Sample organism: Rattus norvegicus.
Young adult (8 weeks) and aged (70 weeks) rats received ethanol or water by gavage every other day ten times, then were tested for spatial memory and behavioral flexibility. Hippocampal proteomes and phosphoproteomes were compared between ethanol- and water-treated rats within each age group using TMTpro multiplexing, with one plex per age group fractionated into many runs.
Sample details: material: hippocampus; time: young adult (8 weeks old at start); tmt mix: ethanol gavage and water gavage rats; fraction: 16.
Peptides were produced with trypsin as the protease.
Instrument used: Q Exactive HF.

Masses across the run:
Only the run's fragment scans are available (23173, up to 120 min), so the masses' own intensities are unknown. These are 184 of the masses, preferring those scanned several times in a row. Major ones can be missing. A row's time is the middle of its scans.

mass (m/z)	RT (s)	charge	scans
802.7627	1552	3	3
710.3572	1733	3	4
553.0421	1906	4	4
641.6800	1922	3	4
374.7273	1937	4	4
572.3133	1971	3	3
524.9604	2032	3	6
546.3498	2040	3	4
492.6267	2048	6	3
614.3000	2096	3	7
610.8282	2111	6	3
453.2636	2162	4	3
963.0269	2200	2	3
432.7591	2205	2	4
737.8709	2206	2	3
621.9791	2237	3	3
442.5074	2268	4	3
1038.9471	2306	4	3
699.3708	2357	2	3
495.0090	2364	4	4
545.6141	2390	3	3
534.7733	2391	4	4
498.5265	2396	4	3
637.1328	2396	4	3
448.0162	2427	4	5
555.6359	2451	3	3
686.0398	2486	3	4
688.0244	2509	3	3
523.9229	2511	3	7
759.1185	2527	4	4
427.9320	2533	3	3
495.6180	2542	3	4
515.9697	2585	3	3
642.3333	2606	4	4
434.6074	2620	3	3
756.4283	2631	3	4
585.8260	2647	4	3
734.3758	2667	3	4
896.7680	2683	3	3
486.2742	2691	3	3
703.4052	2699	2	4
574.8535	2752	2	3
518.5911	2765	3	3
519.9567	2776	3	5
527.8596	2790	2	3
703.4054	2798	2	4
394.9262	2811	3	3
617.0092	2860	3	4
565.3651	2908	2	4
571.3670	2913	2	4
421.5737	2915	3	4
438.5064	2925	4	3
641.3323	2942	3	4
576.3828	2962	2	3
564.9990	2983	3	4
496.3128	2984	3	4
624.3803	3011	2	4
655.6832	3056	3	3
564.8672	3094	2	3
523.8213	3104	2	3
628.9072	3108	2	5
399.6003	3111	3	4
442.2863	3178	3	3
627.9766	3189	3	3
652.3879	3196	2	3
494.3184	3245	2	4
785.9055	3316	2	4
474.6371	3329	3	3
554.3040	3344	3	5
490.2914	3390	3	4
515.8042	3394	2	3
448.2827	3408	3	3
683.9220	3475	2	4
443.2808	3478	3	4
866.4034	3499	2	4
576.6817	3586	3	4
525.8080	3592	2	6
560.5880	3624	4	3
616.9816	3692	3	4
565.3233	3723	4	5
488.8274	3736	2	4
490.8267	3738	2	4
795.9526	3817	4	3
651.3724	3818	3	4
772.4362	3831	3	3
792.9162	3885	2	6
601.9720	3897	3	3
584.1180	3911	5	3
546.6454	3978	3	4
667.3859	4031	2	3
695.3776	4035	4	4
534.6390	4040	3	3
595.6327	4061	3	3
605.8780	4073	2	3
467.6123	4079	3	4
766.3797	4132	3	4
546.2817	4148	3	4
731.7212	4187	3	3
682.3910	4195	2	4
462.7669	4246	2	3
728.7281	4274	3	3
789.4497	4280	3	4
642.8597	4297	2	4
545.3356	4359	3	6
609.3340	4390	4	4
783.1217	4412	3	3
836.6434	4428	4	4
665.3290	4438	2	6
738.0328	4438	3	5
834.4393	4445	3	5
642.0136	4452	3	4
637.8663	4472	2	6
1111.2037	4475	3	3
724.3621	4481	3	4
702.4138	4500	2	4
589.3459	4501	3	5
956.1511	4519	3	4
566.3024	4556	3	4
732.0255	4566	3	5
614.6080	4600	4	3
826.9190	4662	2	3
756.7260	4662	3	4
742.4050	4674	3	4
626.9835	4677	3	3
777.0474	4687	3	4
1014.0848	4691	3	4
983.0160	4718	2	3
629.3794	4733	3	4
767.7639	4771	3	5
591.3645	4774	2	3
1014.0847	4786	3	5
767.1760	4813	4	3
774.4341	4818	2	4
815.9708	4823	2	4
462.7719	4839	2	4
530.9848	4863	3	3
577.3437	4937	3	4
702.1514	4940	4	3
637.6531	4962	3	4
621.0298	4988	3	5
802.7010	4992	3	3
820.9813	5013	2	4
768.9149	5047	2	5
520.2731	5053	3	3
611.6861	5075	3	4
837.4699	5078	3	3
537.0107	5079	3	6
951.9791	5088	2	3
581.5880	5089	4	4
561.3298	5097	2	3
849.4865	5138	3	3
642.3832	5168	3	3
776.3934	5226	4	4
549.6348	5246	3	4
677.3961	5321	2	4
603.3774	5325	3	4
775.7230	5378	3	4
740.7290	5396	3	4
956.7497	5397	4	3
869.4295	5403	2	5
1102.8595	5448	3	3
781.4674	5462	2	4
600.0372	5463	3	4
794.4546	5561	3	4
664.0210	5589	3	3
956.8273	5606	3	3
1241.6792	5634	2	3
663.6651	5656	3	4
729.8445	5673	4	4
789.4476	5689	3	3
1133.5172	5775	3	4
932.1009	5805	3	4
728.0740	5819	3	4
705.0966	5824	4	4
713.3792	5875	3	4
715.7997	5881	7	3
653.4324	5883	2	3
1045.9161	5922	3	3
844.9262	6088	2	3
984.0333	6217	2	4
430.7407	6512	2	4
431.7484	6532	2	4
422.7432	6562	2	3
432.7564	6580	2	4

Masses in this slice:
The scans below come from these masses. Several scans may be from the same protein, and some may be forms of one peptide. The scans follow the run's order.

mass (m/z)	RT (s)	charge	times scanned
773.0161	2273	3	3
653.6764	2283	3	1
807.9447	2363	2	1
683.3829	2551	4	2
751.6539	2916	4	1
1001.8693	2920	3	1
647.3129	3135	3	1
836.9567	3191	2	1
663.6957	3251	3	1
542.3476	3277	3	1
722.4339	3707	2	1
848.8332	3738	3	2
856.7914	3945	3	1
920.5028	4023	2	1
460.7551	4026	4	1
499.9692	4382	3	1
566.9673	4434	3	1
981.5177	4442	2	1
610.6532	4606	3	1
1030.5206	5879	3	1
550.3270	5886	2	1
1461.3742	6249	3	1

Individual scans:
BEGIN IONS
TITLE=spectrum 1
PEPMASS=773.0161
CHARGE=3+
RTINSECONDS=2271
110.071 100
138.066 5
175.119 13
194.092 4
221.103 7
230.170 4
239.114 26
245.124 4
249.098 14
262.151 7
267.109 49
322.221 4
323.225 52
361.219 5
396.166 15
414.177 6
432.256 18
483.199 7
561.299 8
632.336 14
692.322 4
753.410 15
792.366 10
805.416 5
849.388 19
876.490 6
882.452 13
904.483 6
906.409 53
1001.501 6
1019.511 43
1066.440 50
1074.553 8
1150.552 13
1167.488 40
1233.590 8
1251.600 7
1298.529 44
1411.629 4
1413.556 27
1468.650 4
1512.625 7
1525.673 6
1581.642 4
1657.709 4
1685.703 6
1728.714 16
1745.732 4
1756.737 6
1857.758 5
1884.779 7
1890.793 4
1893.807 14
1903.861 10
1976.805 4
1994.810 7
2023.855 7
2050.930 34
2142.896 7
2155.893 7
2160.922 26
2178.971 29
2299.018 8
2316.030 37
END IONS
Peak annotations: 110.071 = imm H, 175.119 = y1, 245.124 = y2-NH3, 262.151 = y2, 361.219 = y3, 432.256 = y4, 561.299 = y5, 632.336 = y6, 792.366 = y7, 805.416 = b4, 849.388 = y8, 876.490 = a5, 904.483 = b5, 906.409 = y9, 1001.501 = b6-H2O, 1019.511 = b6, 1066.440 = y10, 1150.552 = b7, 1167.488 = y11, 1233.590 = b8-H2O, 1251.600 = b8, 1298.529 = y12, 1411.629 = b9, 1413.556 = y13, 1468.650 = b10, 1512.625 = y14, 1525.673 = b11, 1581.642 = y15-H2O, 1657.709 = a12, 1685.703 = b12, 1728.714 = y16-H2O, 1756.737 = b13, 1857.758 = y17-H2O
Likeliest peptide: (tmtpro)-HEFSVDMTC(cam)GGC(cam)AEAVSR
Probability correct: 99%
From: Copper transport protein ATOX1 (Atox1, Q9WUC4)

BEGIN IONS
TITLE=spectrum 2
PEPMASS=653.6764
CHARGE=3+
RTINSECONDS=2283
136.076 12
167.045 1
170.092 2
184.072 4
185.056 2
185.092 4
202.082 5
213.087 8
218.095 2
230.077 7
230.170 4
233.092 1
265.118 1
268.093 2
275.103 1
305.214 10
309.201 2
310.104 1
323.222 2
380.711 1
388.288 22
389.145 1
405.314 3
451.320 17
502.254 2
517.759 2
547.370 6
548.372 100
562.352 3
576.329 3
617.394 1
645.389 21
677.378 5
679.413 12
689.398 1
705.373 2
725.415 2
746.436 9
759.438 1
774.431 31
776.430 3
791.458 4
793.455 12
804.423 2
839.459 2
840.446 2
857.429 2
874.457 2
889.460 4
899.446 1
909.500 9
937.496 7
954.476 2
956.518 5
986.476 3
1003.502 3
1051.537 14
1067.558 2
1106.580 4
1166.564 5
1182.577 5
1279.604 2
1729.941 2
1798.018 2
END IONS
Peak annotations: 136.076 = imm Y, 185.092 = DP-CO internal, 202.082 = a2, 213.087 = DP internal, 230.077 = b2, 305.214 = whole tag, 310.104 = b3-NH3, 451.320 = y1, 502.254 = b6++, 548.372 = y2, 562.352 = K(tmtpro)E internal, 645.389 = PDK(tmtpro) internal, 677.378 = DK(tmtpro)E internal, 679.413 = y3, 725.415 = K(tmtpro)EY internal, 759.438 = y7++, 774.431 = PDK(tmtpro)E internal, 776.430 = y4-NH3, 793.455 = y4, 839.459 = K(tmtpro)EYN internal, 840.446 = DK(tmtpro)EY internal, 857.429 = b5-NH3, 874.457 = b5, 937.496 = PDK(tmtpro)EY internal, 956.518 = y5, 986.476 = b6-NH3, 1003.502 = b6, 1051.537 = PDK(tmtpro)EYN internal, 1067.558 = y6-H2O, 1166.564 = b7, 1729.941 = y9
Likeliest peptide: NDPDK(tmtpro)EYNMPK(tmtpro)
Probability correct: 99%
From: Exocyst complex component 7 (Exoc7, O54922)

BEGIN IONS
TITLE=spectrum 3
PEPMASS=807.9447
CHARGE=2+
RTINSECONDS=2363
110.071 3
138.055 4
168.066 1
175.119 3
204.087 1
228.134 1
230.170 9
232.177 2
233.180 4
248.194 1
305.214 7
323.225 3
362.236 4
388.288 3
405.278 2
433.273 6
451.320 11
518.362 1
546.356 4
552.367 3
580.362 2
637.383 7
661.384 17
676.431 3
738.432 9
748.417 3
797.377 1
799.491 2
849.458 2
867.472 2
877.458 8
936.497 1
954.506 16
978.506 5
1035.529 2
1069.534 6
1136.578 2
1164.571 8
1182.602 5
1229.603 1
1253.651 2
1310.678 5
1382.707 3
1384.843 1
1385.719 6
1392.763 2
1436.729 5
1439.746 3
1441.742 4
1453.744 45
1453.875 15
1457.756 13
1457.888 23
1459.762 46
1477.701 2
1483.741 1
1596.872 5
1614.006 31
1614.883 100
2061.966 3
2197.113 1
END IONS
Peak annotations: 305.214 = whole tag, 362.236 = b1, 405.278 = a2, 433.273 = b2, 451.320 = y1, 518.362 = a3, 546.356 = b3, 580.362 = y2, 637.383 = y3, 661.384 = b4, 738.432 = y4, 748.417 = b5, 849.458 = y5-H2O, 867.472 = y5, 877.458 = b6, 936.497 = y6-H2O, 954.506 = y6, 978.506 = b7, 1035.529 = b8, 1069.534 = y7, 1136.578 = a9, 1164.571 = b9, 1253.651 = y9, 1614.883 = parent
Likeliest peptide: (tmtpro)-GALDSETGEK(tmtpro)
Probability correct: 99%
From: Nuclear receptor coactivator 7 (Ncoa7, F1LWN1)

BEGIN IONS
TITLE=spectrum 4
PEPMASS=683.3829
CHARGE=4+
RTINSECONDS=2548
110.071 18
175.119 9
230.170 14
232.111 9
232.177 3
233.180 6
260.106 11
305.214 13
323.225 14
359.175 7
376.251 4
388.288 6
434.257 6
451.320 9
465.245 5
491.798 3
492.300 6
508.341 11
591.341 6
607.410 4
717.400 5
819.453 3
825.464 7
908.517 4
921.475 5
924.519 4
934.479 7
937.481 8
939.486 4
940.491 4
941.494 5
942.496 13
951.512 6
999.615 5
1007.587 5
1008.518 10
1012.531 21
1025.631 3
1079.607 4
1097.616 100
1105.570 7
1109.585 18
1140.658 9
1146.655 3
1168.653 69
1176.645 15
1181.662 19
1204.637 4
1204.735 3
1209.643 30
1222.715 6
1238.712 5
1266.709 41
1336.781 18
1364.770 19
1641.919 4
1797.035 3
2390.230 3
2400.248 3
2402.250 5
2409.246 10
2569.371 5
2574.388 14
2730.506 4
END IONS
Peak annotations: 175.119 = y1, 305.214 = whole tag, 376.251 = b1, 591.341 = b3, 819.453 = b5, 934.479 = b6, 1007.587 = y6, 1797.035 = y10, 2730.506 = parent
Likeliest peptide: (tmtpro)-ATNVEDVK(tmtpro)EEEK(tmtpro)EAAR
Probability correct: 90%
From: 1-phosphatidylinositol 4,5-bisphosphate phosphodiesterase beta-3 (Plcb3, Q99JE6)

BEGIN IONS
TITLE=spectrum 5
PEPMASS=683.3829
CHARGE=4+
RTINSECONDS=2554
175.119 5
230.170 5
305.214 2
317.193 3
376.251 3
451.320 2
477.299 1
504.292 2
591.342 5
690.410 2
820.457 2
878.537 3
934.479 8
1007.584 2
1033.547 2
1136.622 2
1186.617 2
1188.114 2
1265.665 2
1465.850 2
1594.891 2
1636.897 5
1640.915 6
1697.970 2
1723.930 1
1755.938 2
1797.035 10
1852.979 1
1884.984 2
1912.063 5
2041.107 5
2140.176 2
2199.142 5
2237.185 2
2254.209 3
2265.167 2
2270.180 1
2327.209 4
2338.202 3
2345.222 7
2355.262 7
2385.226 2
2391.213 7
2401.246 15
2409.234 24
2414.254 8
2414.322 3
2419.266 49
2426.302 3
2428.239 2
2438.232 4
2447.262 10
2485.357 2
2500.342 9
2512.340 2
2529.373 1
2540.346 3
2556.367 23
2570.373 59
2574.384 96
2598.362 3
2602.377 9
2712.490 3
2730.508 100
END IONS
Same precursor as scan 4 and at about the same time. The peaks in common include that scan's b1, b3, b6, y1, y6 and y10.
Peak annotations: 175.119 = y1, 305.214 = whole tag, 317.193 = y3, 376.251 = b1, 477.299 = b2, 504.292 = y6++, 591.342 = b3, 690.410 = b4, 878.537 = y5, 934.479 = b6, 1007.584 = y6, 1033.547 = b7, 1136.622 = y7, 1265.665 = y8, 1465.850 = b8, 1594.891 = b9, 1697.970 = y9, 1723.930 = b10, 1797.035 = y10, 1852.979 = b11, 1912.063 = y11, 2041.107 = y12, 2140.176 = y13, 2237.185 = y14-NH3, 2254.209 = y14, 2355.262 = y15, 2414.322 = b13, 2485.357 = b14, 2730.508 = parent
Likeliest peptide: (tmtpro)-ATNVEDVK(tmtpro)EEEK(tmtpro)EAAR
Probability correct: 99%
From: 1-phosphatidylinositol 4,5-bisphosphate phosphodiesterase beta-3 (Plcb3, Q99JE6)

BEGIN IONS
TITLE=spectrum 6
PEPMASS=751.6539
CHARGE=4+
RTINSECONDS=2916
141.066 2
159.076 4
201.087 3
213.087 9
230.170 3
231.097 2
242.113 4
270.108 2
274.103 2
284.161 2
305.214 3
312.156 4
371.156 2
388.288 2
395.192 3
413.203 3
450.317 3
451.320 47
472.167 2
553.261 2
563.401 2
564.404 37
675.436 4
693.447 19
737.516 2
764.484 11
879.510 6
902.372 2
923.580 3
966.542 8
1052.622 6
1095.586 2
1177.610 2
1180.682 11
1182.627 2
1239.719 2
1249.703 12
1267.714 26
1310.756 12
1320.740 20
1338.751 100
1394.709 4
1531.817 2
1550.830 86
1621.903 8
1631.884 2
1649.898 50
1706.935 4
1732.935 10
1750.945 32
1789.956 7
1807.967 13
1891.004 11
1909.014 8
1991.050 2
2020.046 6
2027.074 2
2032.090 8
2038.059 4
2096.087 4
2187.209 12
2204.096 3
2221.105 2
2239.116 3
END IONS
Peak annotations: 141.066 = SA-H2O internal, 159.076 = SA internal, 201.087 = AE internal, 213.087 = PD internal, 231.097 = TE internal, 274.103 = SDA internal, 305.214 = whole tag, 312.156 = PDV internal, 371.156 = SAPD internal, 413.203 = PDVT internal, 451.320 = y1, 564.404 = y2, 675.436 = y3-H2O, 693.447 = y3, 737.516 = b1, 764.484 = y4, 879.510 = y5, 923.580 = b3, 966.542 = y6, 1052.622 = b4, 1095.586 = y7, 1180.682 = b5, 1239.719 = a6, 1249.703 = b6-H2O, 1267.714 = b6, 1310.756 = a7, 1320.740 = b7-H2O, 1338.751 = b7, 1550.830 = b9, 1621.903 = a10, 1631.884 = b10-H2O, 1649.898 = b10, 1732.935 = b11-H2O, 1750.945 = b11, 1789.956 = b12-H2O, 1807.967 = b12, 1891.004 = b13-H2O, 1909.014 = b13, 2020.046 = b14-H2O, 2038.059 = b14
Likeliest peptide: (tmtpro)-K(tmtpro)GEEQSAPDVTGTESDAELK(tmtpro)
Probability correct: 99%
From: Nuclear receptor coactivator 7 (Ncoa7, F1LWN1)

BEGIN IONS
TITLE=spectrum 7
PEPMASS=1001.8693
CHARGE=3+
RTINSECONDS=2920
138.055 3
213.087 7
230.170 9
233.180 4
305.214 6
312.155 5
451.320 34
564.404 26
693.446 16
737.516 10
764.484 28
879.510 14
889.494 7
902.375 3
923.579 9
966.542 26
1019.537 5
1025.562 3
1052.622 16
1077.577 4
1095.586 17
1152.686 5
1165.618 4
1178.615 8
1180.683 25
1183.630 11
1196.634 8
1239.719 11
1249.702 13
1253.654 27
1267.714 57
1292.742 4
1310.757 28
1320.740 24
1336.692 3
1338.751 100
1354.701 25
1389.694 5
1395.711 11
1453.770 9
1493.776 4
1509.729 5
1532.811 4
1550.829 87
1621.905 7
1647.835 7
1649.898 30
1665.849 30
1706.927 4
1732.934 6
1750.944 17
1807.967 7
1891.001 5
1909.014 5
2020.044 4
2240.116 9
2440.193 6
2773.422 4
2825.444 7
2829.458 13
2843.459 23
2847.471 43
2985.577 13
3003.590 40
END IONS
Same neutral mass as scan 6, at another charge and at about the same time. Shared peaks include scan 6's b13, y1, y2, y3, y4, y5, y6 and y7.
Peak annotations: 213.087 = PD internal, 305.214 = whole tag, 312.155 = PDV internal, 451.320 = y1, 564.404 = y2, 693.446 = y3, 737.516 = b1, 764.484 = y4, 879.510 = y5, 923.579 = b3, 966.542 = y6, 1019.537 = b14++, 1052.622 = b4, 1077.577 = y7-H2O, 1095.586 = y7, 1152.686 = a5, 1178.615 = y8-H2O, 1180.683 = b5, 1196.634 = y8, 1239.719 = a6, 1249.702 = b6-H2O, 1253.654 = y9, 1267.714 = b6, 1310.757 = a7, 1320.740 = b7-H2O, 1336.692 = y10-H2O, 1338.751 = b7, 1354.701 = y10, 1453.770 = y11, 1532.811 = b9-H2O, 1550.829 = b9, 1621.905 = a10, 1647.835 = y13-H2O, 1649.898 = b10, 1665.849 = y13, 1732.934 = b11-H2O, 1750.944 = b11, 1807.967 = b12, 1891.001 = b13-H2O, 1909.014 = b13, 2020.044 = b14-H2O, 2240.116 = b16, 2440.193 = b18, 3003.590 = parent
Likeliest peptide: (tmtpro)-K(tmtpro)GEEQSAPDVTGTESDAELK(tmtpro)
Probability correct: 99%
From: Nuclear receptor coactivator 7 (Ncoa7, F1LWN1)

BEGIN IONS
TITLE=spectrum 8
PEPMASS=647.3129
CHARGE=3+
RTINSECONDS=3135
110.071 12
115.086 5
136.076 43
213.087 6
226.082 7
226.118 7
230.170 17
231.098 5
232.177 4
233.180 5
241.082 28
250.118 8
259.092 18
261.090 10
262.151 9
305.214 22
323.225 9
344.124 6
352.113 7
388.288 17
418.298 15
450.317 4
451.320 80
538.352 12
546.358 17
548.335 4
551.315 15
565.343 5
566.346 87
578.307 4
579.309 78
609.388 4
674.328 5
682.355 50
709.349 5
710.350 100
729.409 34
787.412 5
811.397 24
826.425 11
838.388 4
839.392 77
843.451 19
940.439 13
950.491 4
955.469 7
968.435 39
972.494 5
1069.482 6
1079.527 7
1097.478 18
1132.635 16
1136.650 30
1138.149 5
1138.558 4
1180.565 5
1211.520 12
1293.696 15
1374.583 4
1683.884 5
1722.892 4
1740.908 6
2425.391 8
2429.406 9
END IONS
Peak annotations: 136.076 = imm Y, 231.098 = EE-CO internal, 241.082 = EE-H2O internal, 259.092 = EE internal, 261.090 = ME internal, 305.214 = whole tag, 451.320 = y1, 548.335 = y2-H2O, 551.315 = a2, 566.346 = y2, 579.309 = b2, 682.355 = a3, 710.350 = b3, 729.409 = y3, 811.397 = a4, 826.425 = y4-NH3, 839.392 = b4, 843.451 = y4, 940.439 = a5, 955.469 = y5-NH3, 968.435 = b5, 972.494 = y5, 1069.482 = a6, 1097.478 = b6, 1211.520 = b7, 1374.583 = b8
Likeliest peptide: (tmtpro)-Q(-nh3)YMEEENYDK(tmtpro)
Probability correct: 75%
From: Mitochondrial import receptor subunit TOM70 (Tomm70, Q75Q39), if the peptide is right

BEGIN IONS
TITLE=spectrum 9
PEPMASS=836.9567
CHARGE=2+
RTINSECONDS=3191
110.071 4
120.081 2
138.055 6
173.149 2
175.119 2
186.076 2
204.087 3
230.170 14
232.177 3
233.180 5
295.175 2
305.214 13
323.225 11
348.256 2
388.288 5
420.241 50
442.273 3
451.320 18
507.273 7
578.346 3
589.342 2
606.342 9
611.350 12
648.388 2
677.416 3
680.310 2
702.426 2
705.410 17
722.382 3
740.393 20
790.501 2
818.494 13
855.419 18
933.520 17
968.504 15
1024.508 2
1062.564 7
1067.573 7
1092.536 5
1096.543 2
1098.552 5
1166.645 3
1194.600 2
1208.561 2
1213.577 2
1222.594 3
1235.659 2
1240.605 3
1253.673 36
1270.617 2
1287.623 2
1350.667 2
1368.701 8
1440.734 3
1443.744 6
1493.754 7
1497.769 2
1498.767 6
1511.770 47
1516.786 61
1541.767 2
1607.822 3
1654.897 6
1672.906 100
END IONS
Peak annotations: 305.214 = whole tag, 420.241 = b1, 451.320 = y1, 507.273 = b2, 578.346 = a3, 606.342 = b3, 1067.573 = y6, 1166.645 = y7, 1194.600 = a8, 1222.594 = b8, 1235.659 = y8-H2O, 1253.673 = y8, 1672.906 = parent
Likeliest peptide: (tmtpro)-DSVEENMLK(tmtpro)
Probability correct: 60%
Could also be: (tmtpro)-DISELAEC(cam)K(tmtpro) (5%)
Another sequence also explains some of the peaks.
From: Helicase-like transcription factor (Hltf, A0A8I6AF43), if the peptide is right

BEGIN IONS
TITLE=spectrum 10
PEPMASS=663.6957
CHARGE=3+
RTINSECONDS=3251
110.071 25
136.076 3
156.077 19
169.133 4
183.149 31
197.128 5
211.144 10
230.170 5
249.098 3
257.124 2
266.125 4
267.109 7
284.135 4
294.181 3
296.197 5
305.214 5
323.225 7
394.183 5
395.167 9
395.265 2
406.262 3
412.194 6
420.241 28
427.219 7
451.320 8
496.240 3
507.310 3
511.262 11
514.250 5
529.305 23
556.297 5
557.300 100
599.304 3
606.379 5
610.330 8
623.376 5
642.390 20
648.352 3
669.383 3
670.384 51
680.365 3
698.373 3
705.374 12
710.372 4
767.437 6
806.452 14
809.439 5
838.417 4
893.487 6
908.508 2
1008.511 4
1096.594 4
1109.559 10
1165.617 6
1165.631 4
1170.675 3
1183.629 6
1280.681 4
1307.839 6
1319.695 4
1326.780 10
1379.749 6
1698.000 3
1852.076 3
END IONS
Peak annotations: 110.071 = imm H, 156.077 = y1, 169.133 = PV-CO internal, 183.149 = IP-CO internal, 197.128 = PV internal, 211.144 = IP internal, 257.124 = QQ internal, 266.125 = y2-H2O, 267.109 = y2-NH3, 284.135 = y2, 296.197 = PVV internal, 305.214 = whole tag, 394.183 = y3-H2O, 395.167 = y3-NH3, 395.265 = PVVV internal, 412.194 = y3, 420.241 = b1, 427.219 = PITD internal, 511.262 = y4, 514.250 = PITDS internal, 529.305 = a2, 557.300 = b2, 610.330 = y5, 642.390 = a3, 670.384 = b3, 767.437 = b4, 806.452 = y7, 893.487 = y8, 908.508 = b14-H2O++, 1008.511 = y9, 1096.594 = b7, 1109.559 = y10, 1165.617 = b8-H2O, 1183.629 = b8, 1280.681 = b9, 1319.695 = y12, 1379.749 = b10
Likeliest peptide: (tmtpro)-DHIPITDSPVVVQQH
Probability correct: 99%
From: Nuclear pore complex protein Nup155 (Nup155, P37199)

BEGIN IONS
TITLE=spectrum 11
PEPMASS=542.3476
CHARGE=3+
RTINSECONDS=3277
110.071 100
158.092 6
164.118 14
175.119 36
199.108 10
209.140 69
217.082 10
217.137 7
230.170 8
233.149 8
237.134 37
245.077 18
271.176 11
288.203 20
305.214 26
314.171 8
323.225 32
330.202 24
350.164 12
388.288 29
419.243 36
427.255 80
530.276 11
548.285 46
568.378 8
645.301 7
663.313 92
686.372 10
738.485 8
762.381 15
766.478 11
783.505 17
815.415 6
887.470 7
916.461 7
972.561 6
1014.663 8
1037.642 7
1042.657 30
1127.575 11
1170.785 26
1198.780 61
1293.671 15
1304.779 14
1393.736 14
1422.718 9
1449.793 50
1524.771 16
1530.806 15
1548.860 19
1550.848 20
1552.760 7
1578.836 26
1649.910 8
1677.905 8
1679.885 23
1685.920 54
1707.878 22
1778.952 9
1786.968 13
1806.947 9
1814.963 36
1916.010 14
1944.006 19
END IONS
Peak annotations: 233.149 = y2, 305.214 = whole tag, 330.202 = y3, 427.255 = y4, 568.378 = a2, 738.485 = a4, 766.478 = b4, 1170.785 = a5, 1198.780 = b5
Likeliest peptide: K(tmtpro)YGLK(tmtpro)PPTL
Probability correct: 50%
Could also be: (tmtpro)-KYGLK(tmtpro)PPTL (5%)
These differ only in where the modification sits.
From: Mitochondrial import receptor subunit TOM70 (Tomm70, Q75Q39), if the peptide is right

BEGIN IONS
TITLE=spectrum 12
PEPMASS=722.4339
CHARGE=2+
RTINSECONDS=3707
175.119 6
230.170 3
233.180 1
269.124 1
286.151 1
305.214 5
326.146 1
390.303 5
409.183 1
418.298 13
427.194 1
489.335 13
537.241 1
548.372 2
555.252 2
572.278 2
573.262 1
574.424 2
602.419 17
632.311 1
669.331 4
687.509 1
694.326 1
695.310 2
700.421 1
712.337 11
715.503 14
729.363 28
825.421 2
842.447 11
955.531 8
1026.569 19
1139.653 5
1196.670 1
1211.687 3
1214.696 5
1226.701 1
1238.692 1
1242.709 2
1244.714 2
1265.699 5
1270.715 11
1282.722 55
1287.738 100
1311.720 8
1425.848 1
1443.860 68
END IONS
Peak annotations: 175.119 = y1, 269.124 = PGGG internal, 286.151 = y2-NH3, 305.214 = whole tag, 326.146 = PGGGG internal, 390.303 = a1, 418.298 = b1, 427.194 = PGGGGT internal, 489.335 = b2, 574.424 = a3, 602.419 = b3, 632.311 = y7, 687.509 = a4, 712.337 = y8-NH3, 715.503 = b4, 729.363 = y8, 825.421 = y9-NH3, 842.447 = y9, 955.531 = y10, 1026.569 = y11, 1443.860 = parent
Likeliest peptide: (tmtpro)-LAIIPGGGGTQR
Probability correct: 99%
From: Methylglutaconyl-CoA hydratase, mitochondrial (Auh, F1LU71)

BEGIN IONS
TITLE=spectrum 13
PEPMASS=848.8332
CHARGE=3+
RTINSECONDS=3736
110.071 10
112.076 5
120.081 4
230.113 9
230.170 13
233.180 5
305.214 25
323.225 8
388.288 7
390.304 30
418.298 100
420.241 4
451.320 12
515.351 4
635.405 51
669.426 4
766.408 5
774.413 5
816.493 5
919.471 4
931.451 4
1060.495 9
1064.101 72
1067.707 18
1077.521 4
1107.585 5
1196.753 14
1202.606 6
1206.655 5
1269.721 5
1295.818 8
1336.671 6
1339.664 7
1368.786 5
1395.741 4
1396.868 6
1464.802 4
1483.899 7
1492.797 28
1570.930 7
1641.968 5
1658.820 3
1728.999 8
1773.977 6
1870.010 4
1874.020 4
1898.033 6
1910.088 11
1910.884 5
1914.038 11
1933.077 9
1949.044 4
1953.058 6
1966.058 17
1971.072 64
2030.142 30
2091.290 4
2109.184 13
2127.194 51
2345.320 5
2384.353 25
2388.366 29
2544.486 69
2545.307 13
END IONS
Peak annotations: 120.081 = imm F, 305.214 = whole tag, 390.304 = a1, 418.298 = b1, 451.320 = y1, 515.351 = b2, 635.405 = y3, 669.426 = b4, 816.493 = b5, 1064.101 = y15++, 1067.707 = y4, 1196.753 = y5, 1295.818 = y6, 1396.868 = y7, 1483.899 = y8, 1570.930 = y9, 1641.968 = y10, 1728.999 = y11, 1910.088 = b13, 1933.077 = y13, 2030.142 = y14, 2109.184 = y15-H2O, 2127.194 = y15, 2544.486 = parent
Likeliest peptide: (tmtpro)-LPPGFSASSTVEK(tmtpro)PSK(tmtpro)
Probability correct: 99%
From: Nuclear pore complex protein Nup155 (Nup155, P37199)

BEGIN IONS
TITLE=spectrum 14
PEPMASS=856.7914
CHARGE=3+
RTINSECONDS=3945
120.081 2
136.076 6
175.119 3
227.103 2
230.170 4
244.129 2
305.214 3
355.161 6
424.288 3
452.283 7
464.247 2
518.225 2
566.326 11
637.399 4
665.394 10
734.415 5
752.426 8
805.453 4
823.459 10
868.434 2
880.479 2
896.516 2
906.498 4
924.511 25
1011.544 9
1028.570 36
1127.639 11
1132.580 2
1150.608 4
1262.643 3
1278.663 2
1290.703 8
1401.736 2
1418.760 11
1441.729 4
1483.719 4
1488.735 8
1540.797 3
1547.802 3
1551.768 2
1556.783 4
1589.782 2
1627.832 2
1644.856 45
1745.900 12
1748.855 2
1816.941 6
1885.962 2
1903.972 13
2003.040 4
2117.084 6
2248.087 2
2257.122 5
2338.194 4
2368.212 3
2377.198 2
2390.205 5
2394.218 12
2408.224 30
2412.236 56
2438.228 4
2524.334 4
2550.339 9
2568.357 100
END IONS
Peak annotations: none made
Likeliest peptide: unidentified

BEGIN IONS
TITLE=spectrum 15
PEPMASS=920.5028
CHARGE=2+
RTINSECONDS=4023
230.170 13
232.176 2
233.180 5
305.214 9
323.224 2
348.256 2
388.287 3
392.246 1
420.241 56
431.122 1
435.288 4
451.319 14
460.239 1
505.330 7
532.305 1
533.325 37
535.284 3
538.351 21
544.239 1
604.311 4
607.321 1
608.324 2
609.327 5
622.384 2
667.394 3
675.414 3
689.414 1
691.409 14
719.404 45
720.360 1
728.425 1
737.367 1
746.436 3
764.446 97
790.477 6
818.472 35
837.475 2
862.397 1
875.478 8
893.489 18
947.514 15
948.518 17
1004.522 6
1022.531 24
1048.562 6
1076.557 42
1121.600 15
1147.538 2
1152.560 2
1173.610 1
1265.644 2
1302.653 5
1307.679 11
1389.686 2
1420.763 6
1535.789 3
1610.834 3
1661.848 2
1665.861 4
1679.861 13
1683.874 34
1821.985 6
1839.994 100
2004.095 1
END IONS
Peak annotations: 305.214 = whole tag, 392.246 = a1, 420.241 = b1, 451.319 = y1, 505.330 = a2, 533.325 = b2, 538.351 = y2, 544.239 = WVEE internal, 667.394 = y3, 691.409 = a3, 719.404 = b3, 746.436 = y4-H2O, 764.446 = y4, 790.477 = a4, 818.472 = b4, 875.478 = y5-H2O, 893.489 = y5, 947.514 = b5, 948.518 = b5 M+1, 1004.522 = y6-H2O, 1022.531 = y6, 1048.562 = a6, 1076.557 = b6, 1121.600 = y7, 1173.610 = b7, 1302.653 = b8, 1307.679 = y8, 1389.686 = b9, 1420.763 = y9, 1839.994 = parent
Likeliest peptide: (tmtpro)-DIWVEEPESK(tmtpro)
Probability correct: 99%
From: Amine oxidase [flavin-containing] A (Maoa, P21396)

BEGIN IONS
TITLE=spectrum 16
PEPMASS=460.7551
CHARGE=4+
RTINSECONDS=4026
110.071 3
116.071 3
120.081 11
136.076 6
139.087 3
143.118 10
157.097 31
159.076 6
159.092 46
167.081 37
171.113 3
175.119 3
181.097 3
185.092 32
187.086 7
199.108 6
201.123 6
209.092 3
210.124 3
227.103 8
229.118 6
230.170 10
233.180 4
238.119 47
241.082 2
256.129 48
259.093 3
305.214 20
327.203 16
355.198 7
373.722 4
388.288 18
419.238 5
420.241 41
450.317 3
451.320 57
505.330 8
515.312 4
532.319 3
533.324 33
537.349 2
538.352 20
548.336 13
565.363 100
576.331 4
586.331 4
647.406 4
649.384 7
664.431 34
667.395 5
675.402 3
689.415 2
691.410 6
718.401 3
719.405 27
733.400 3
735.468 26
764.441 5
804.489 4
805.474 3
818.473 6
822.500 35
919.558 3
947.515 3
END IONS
Same neutral mass as scan 15, in a different charge state and at about the same time. Shared peaks include that scan's b2, b3, b4, b5, y1, y2, y3 and y4.
Peak annotations: 159.092 = imm W, 305.214 = whole tag, 373.722 = y4-H2O++, 420.241 = b1, 451.320 = y1, 505.330 = a2, 515.312 = b2-H2O, 533.324 = b2, 538.352 = y2, 649.384 = y3-H2O, 667.395 = y3, 691.410 = a3, 719.405 = b3, 764.441 = y4, 818.473 = b4, 947.515 = b5
Likeliest peptide: (tmtpro)-DIWVEEPESK(tmtpro)
Probability correct: 99%
From: Amine oxidase [flavin-containing] A (Maoa, P21396)

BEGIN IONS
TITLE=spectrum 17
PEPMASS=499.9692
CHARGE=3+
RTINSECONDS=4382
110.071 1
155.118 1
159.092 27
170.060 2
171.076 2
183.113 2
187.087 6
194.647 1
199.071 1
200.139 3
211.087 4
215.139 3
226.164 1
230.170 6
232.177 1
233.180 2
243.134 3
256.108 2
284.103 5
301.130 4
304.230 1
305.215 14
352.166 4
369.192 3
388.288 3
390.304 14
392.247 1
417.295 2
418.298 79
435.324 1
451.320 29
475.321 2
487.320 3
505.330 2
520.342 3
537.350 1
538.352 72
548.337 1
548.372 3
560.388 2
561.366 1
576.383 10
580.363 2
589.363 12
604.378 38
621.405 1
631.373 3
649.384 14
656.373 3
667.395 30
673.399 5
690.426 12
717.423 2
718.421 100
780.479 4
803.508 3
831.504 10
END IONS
Peak annotations: 159.092 = imm W, 215.139 = LE-CO internal, 226.164 = y1++, 243.134 = LE internal, 301.130 = WN internal, 305.215 = whole tag, 390.304 = a1, 418.298 = b1, 451.320 = y1, 520.342 = y2-H2O, 538.352 = y2, 576.383 = a2, 604.378 = b2, 649.384 = y3-H2O, 667.395 = y3, 690.426 = a3, 718.421 = b3, 780.479 = y4, 803.508 = a4, 831.504 = b4
Likeliest peptide: (tmtpro)-LWNLESK(tmtpro)
Probability correct: 99%
From: Striatin (Strn, P70483)

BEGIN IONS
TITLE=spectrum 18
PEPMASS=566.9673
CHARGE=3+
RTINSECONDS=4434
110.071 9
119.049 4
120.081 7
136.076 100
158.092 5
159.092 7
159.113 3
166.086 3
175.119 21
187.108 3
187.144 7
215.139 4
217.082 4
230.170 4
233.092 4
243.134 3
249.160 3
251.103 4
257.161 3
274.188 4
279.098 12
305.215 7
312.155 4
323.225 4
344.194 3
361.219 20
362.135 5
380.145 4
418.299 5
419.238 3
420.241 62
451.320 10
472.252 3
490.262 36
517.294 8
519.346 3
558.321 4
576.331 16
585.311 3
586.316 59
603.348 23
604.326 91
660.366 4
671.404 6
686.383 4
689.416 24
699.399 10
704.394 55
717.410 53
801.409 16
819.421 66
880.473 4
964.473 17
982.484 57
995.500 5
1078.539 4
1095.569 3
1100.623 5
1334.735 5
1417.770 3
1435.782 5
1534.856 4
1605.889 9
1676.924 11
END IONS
Peak annotations: 136.076 = imm Y, 158.092 = y1-NH3, 159.113 = SV-CO internal, 175.119 = y1, 187.108 = SV internal, 187.144 = TL-CO internal, 215.139 = TL internal, 217.082 = DT internal, 243.134 = LE internal, 251.103 = YD-CO internal, 257.161 = y2-NH3, 274.188 = y2, 279.098 = YD internal, 305.215 = whole tag, 344.194 = y3-NH3, 361.219 = y3, 362.135 = YDT-H2O internal, 380.145 = YDT internal, 420.241 = b1, 472.252 = y4-H2O, 490.262 = y4, 517.294 = b2, 576.331 = a3, 586.316 = b3-H2O, 603.348 = y5, 604.326 = b3, 686.383 = y6-H2O, 689.416 = a4, 699.399 = b4-H2O, 704.394 = y6, 717.410 = b4, 801.409 = y7-H2O, 819.421 = y7, 880.473 = b5, 964.473 = y8-H2O, 982.484 = y8, 995.500 = b6, 1078.539 = b7-H2O, 1095.569 = y9
Likeliest peptide: (tmtpro)-DPSIYDTLESVR
Probability correct: 99%
From: General receptor for phosphoinositides 1-associated scaffold protein (Tamalin, Q8R4T5)

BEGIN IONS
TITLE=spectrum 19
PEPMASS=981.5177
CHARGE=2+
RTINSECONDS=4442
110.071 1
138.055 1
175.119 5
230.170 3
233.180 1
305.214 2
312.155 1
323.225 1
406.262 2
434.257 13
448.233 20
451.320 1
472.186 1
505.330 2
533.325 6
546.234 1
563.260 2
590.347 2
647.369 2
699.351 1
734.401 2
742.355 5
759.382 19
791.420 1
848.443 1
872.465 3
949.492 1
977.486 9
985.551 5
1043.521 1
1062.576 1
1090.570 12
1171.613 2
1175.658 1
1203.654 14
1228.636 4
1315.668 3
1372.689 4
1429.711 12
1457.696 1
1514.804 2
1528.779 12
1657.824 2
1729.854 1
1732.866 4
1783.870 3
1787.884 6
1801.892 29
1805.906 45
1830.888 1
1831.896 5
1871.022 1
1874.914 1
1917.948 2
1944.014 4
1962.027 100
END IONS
Peak annotations: 175.119 = y1, 305.214 = whole tag, 312.155 = PVD internal, 406.262 = a1, 434.257 = b1, 448.233 = y3, 472.186 = PVDC(cam) internal, 505.330 = a2, 533.325 = b2, 546.234 = y4-NH3, 563.260 = y4, 590.347 = b3, 647.369 = b4, 734.401 = b5, 742.355 = y6-NH3, 759.382 = y6, 791.420 = b6, 848.443 = b7, 872.465 = y7, 949.492 = a8, 977.486 = b8, 985.551 = y8, 1062.576 = a9, 1090.570 = b9, 1171.613 = y10, 1175.658 = a10, 1203.654 = b10, 1228.636 = y11, 1315.668 = y12, 1372.689 = y13, 1429.711 = y14, 1514.804 = b13, 1528.779 = y15, 1962.027 = parent
Likeliest peptide: (tmtpro)-EVGGSGGELIPVDC(cam)LR
Probability correct: 99%
From: Gasdermin domain containing 1 (Predicted), isoform CRA_a (Gsdmd, A6HS22)

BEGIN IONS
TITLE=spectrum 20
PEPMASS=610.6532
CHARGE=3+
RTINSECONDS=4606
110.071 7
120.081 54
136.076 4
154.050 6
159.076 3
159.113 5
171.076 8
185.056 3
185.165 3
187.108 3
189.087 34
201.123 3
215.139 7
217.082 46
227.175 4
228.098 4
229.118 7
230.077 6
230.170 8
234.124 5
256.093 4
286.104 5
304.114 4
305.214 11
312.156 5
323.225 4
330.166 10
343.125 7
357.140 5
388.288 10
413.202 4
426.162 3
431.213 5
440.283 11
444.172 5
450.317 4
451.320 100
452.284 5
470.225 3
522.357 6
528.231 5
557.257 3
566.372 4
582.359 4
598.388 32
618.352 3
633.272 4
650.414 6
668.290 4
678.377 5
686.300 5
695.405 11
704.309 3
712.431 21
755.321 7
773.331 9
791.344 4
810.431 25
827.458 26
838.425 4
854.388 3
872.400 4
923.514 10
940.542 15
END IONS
Peak annotations: 120.081 = imm F, 159.076 = SA internal, 159.113 = SV-CO internal, 187.108 = SV internal, 189.087 = a2, 201.123 = LD-CO internal, 215.139 = LT internal, 217.082 = b2, 229.118 = LD internal, 230.077 = DN internal, 286.104 = TDS-H2O internal, 304.114 = TDS internal, 305.214 = whole tag, 312.156 = b3-H2O, 330.166 = b3, 413.202 = b4-H2O, 431.213 = b4, 451.320 = y1, 528.231 = b5-H2O, 598.388 = y2, 633.272 = b6, 686.300 = b7-H2O, 695.405 = y3-NH3, 704.309 = b7, 712.431 = y3, 773.331 = b8-H2O, 791.344 = b8, 810.431 = y4-NH3, 827.458 = y4, 872.400 = b9-H2O, 923.514 = y5-NH3, 940.542 = y5
Likeliest peptide: SELTDSASVLDNFK(tmtpro)
Probability correct: 99%
From: Striatin (Strn, P70483)

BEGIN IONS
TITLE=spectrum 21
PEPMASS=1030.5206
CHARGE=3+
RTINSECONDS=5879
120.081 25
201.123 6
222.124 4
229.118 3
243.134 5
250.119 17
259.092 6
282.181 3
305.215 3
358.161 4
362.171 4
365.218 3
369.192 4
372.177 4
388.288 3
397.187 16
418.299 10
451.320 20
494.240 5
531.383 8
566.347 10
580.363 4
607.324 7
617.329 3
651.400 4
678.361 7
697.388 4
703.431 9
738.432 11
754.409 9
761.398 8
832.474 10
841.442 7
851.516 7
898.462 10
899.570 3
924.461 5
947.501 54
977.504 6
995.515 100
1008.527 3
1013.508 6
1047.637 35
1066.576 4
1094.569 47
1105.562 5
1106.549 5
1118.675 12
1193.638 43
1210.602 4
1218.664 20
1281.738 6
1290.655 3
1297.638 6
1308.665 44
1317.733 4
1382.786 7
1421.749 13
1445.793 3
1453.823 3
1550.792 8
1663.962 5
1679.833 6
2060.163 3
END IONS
Peak annotations: 120.081 = imm F, 201.123 = LS internal, 229.118 = DL internal, 243.134 = LE internal, 259.092 = EE internal, 305.215 = whole tag, 358.161 = DLE internal, 362.171 = DFV internal, 369.192 = y4-NH3++, 372.177 = LEE internal, 418.299 = b1, 451.320 = y1, 531.383 = b2, 566.347 = y2, 697.388 = y3, 703.431 = b4, 754.409 = y4, 832.474 = b5, 841.442 = y5, 898.462 = y6, 947.501 = b6, 977.504 = y7-H2O, 995.515 = y7, 1066.576 = a7, 1094.569 = b7, 1105.562 = y8-H2O, 1106.549 = y8-NH3, 1193.638 = b8, 1210.602 = y9, 1290.655 = b9-H2O, 1297.638 = y10, 1308.665 = b9, 1421.749 = b10, 1550.792 = b11, 1679.833 = b12
Likeliest peptide: (tmtpro)-LLGDEDFVDLEELSSQPGSGMDK(tmtpro)
Probability correct: 99%
From: Nuclear receptor coactivator 7 (Ncoa7, F1LWN1)

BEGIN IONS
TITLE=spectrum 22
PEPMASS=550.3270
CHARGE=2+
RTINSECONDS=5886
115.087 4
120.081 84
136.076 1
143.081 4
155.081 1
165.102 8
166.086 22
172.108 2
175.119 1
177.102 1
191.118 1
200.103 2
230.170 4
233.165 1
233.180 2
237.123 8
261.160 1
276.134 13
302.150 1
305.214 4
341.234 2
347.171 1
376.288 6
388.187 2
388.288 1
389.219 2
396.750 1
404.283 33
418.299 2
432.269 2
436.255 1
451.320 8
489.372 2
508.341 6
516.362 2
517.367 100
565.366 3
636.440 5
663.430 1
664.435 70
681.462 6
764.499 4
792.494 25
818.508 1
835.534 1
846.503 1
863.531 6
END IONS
Peak annotations: 115.087 = AA-CO internal, 120.081 = imm F, 143.081 = AA internal, 166.086 = y1, 172.108 = QA-CO internal, 200.103 = QA internal, 233.165 = IF-CO internal, 237.123 = y2, 261.160 = IF internal, 276.134 = FQ internal, 305.214 = whole tag, 347.171 = FQA internal, 376.288 = a1, 389.219 = IFQ internal, 404.283 = b1, 489.372 = a2, 517.367 = b2, 636.440 = a3, 664.435 = b3, 764.499 = a4, 792.494 = b4, 835.534 = a5, 846.503 = b5-NH3, 863.531 = b5
Likeliest peptide: (tmtpro)-VIFQAAF
Probability correct: 99%
From: protein-serine/threonine phosphatase (Ssh2, A0ABK0L091)

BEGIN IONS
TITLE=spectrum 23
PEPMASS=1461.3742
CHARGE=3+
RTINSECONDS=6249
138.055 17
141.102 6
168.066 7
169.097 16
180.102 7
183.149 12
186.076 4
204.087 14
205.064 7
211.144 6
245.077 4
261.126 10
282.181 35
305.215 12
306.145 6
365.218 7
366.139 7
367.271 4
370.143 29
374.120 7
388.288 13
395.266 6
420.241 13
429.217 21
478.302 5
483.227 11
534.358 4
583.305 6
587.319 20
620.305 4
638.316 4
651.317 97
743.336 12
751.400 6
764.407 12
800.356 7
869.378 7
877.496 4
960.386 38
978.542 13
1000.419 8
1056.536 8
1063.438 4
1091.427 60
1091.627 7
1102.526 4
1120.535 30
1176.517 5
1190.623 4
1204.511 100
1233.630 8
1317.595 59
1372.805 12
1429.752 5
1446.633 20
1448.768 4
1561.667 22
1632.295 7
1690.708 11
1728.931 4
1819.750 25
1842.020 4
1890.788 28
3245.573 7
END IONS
Peak annotations: 141.102 = AP-CO internal, 169.097 = AP internal, 183.149 = PI-CO internal, 205.064 = M(ox)G internal, 211.144 = PI internal, 245.077 = ED internal, 261.126 = IM(ox) internal, 282.181 = API internal, 305.215 = whole tag, 306.145 = y3-CH4SO, 370.143 = y3, 374.120 = EDE internal, 395.266 = PIAI internal, 420.241 = b1, 429.217 = PAIM(ox) internal, 483.227 = y4, 534.358 = TK(tmtpro) internal, 583.305 = b2, 587.319 = y6-CH4SO, 651.317 = y6, 743.336 = b3, 764.407 = y7, 800.356 = b4, 960.386 = b5, 1056.536 = y11-CH4SO, 1063.438 = a6, 1091.427 = b6, 1102.526 = y11-H2O, 1120.535 = y11, 1176.517 = a7, 1204.511 = b7, 1317.595 = b8, 1446.633 = b9, 1561.667 = b10, 1690.708 = b11, 1819.750 = b12, 1890.788 = b13, 3245.573 = b23-NH3
Likeliest peptide: (tmtpro)-DYC(cam)GC(cam)MIIEDEEAPIAITLDDTK(tmtpro)PDGSLPAIM(ox)GF
Probability correct: 99%
From: Amine oxidase [flavin-containing] A (Maoa, P21396)

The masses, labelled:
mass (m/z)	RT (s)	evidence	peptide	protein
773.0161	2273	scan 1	(tmtpro)-HEFSVDMTC(cam)GGC(cam)AEAVSR	Atox1
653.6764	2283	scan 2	NDPDK(tmtpro)EYNMPK(tmtpro)	Exoc7
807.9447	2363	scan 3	(tmtpro)-GALDSETGEK(tmtpro)	Ncoa7
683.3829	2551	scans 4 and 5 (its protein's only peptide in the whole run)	(tmtpro)-ATNVEDVK(tmtpro)EEEK(tmtpro)EAAR	Plcb3 (rests on one peptide)
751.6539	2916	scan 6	(tmtpro)-K(tmtpro)GEEQSAPDVTGTESDAELK(tmtpro)	Ncoa7
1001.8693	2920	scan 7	(tmtpro)-K(tmtpro)GEEQSAPDVTGTESDAELK(tmtpro)	Ncoa7
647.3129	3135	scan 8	(tmtpro)-Q(-nh3)YMEEENYDK(tmtpro) (uncertain)	Tomm70, if the peptide is right
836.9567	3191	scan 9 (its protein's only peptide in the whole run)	(tmtpro)-DSVEENMLK(tmtpro) (uncertain)	Hltf, if the peptide is right (rests on one peptide)
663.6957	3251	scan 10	(tmtpro)-DHIPITDSPVVVQQH	Nup155
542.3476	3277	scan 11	K(tmtpro)YGLK(tmtpro)PPTL (uncertain)	Tomm70, if the peptide is right
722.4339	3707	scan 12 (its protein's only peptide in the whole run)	(tmtpro)-LAIIPGGGGTQR	Auh (rests on one peptide)
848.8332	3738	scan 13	(tmtpro)-LPPGFSASSTVEK(tmtpro)PSK(tmtpro)	Nup155
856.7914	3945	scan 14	unknown	-
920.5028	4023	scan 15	(tmtpro)-DIWVEEPESK(tmtpro)	Maoa
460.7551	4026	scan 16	(tmtpro)-DIWVEEPESK(tmtpro)	Maoa
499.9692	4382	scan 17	(tmtpro)-LWNLESK(tmtpro)	Strn
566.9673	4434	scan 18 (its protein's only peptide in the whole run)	(tmtpro)-DPSIYDTLESVR	Tamalin (rests on one peptide)
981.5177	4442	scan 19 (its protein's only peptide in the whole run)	(tmtpro)-EVGGSGGELIPVDC(cam)LR	Gsdmd (rests on one peptide)
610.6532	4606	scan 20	SELTDSASVLDNFK(tmtpro)	Strn
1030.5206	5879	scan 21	(tmtpro)-LLGDEDFVDLEELSSQPGSGMDK(tmtpro)	Ncoa7
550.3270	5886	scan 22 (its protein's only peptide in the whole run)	(tmtpro)-VIFQAAF	Ssh2 (rests on one peptide)
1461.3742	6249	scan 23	(tmtpro)-DYC(cam)GC(cam)MIIEDEEAPIAITLDDTK(tmtpro)PDGSLPAIM(ox)GF	Maoa

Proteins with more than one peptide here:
- Scans 3, 6, 7 and 21: 3 peptides of Nuclear receptor coactivator 7 (Ncoa7, F1LWN1). These scans cover residues 413-435 and 460-489 of its 968 residues.
- Scans 10 and 13: 2 peptides of Nuclear pore complex protein Nup155 (Nup155, P37199). These scans cover residues 391-406 and 478-492 of its 1390 residues.
- Scans 15, 16 and 23: 2 peptides of Amine oxidase [flavin-containing] A (Maoa, P21396). These scans cover residues 319-352 and 470-479 of its 526 residues.
- Scans 17 and 20: 2 peptides of Striatin (Strn, P70483). These scans cover residues 222-235 and 732-738 of its 780 residues.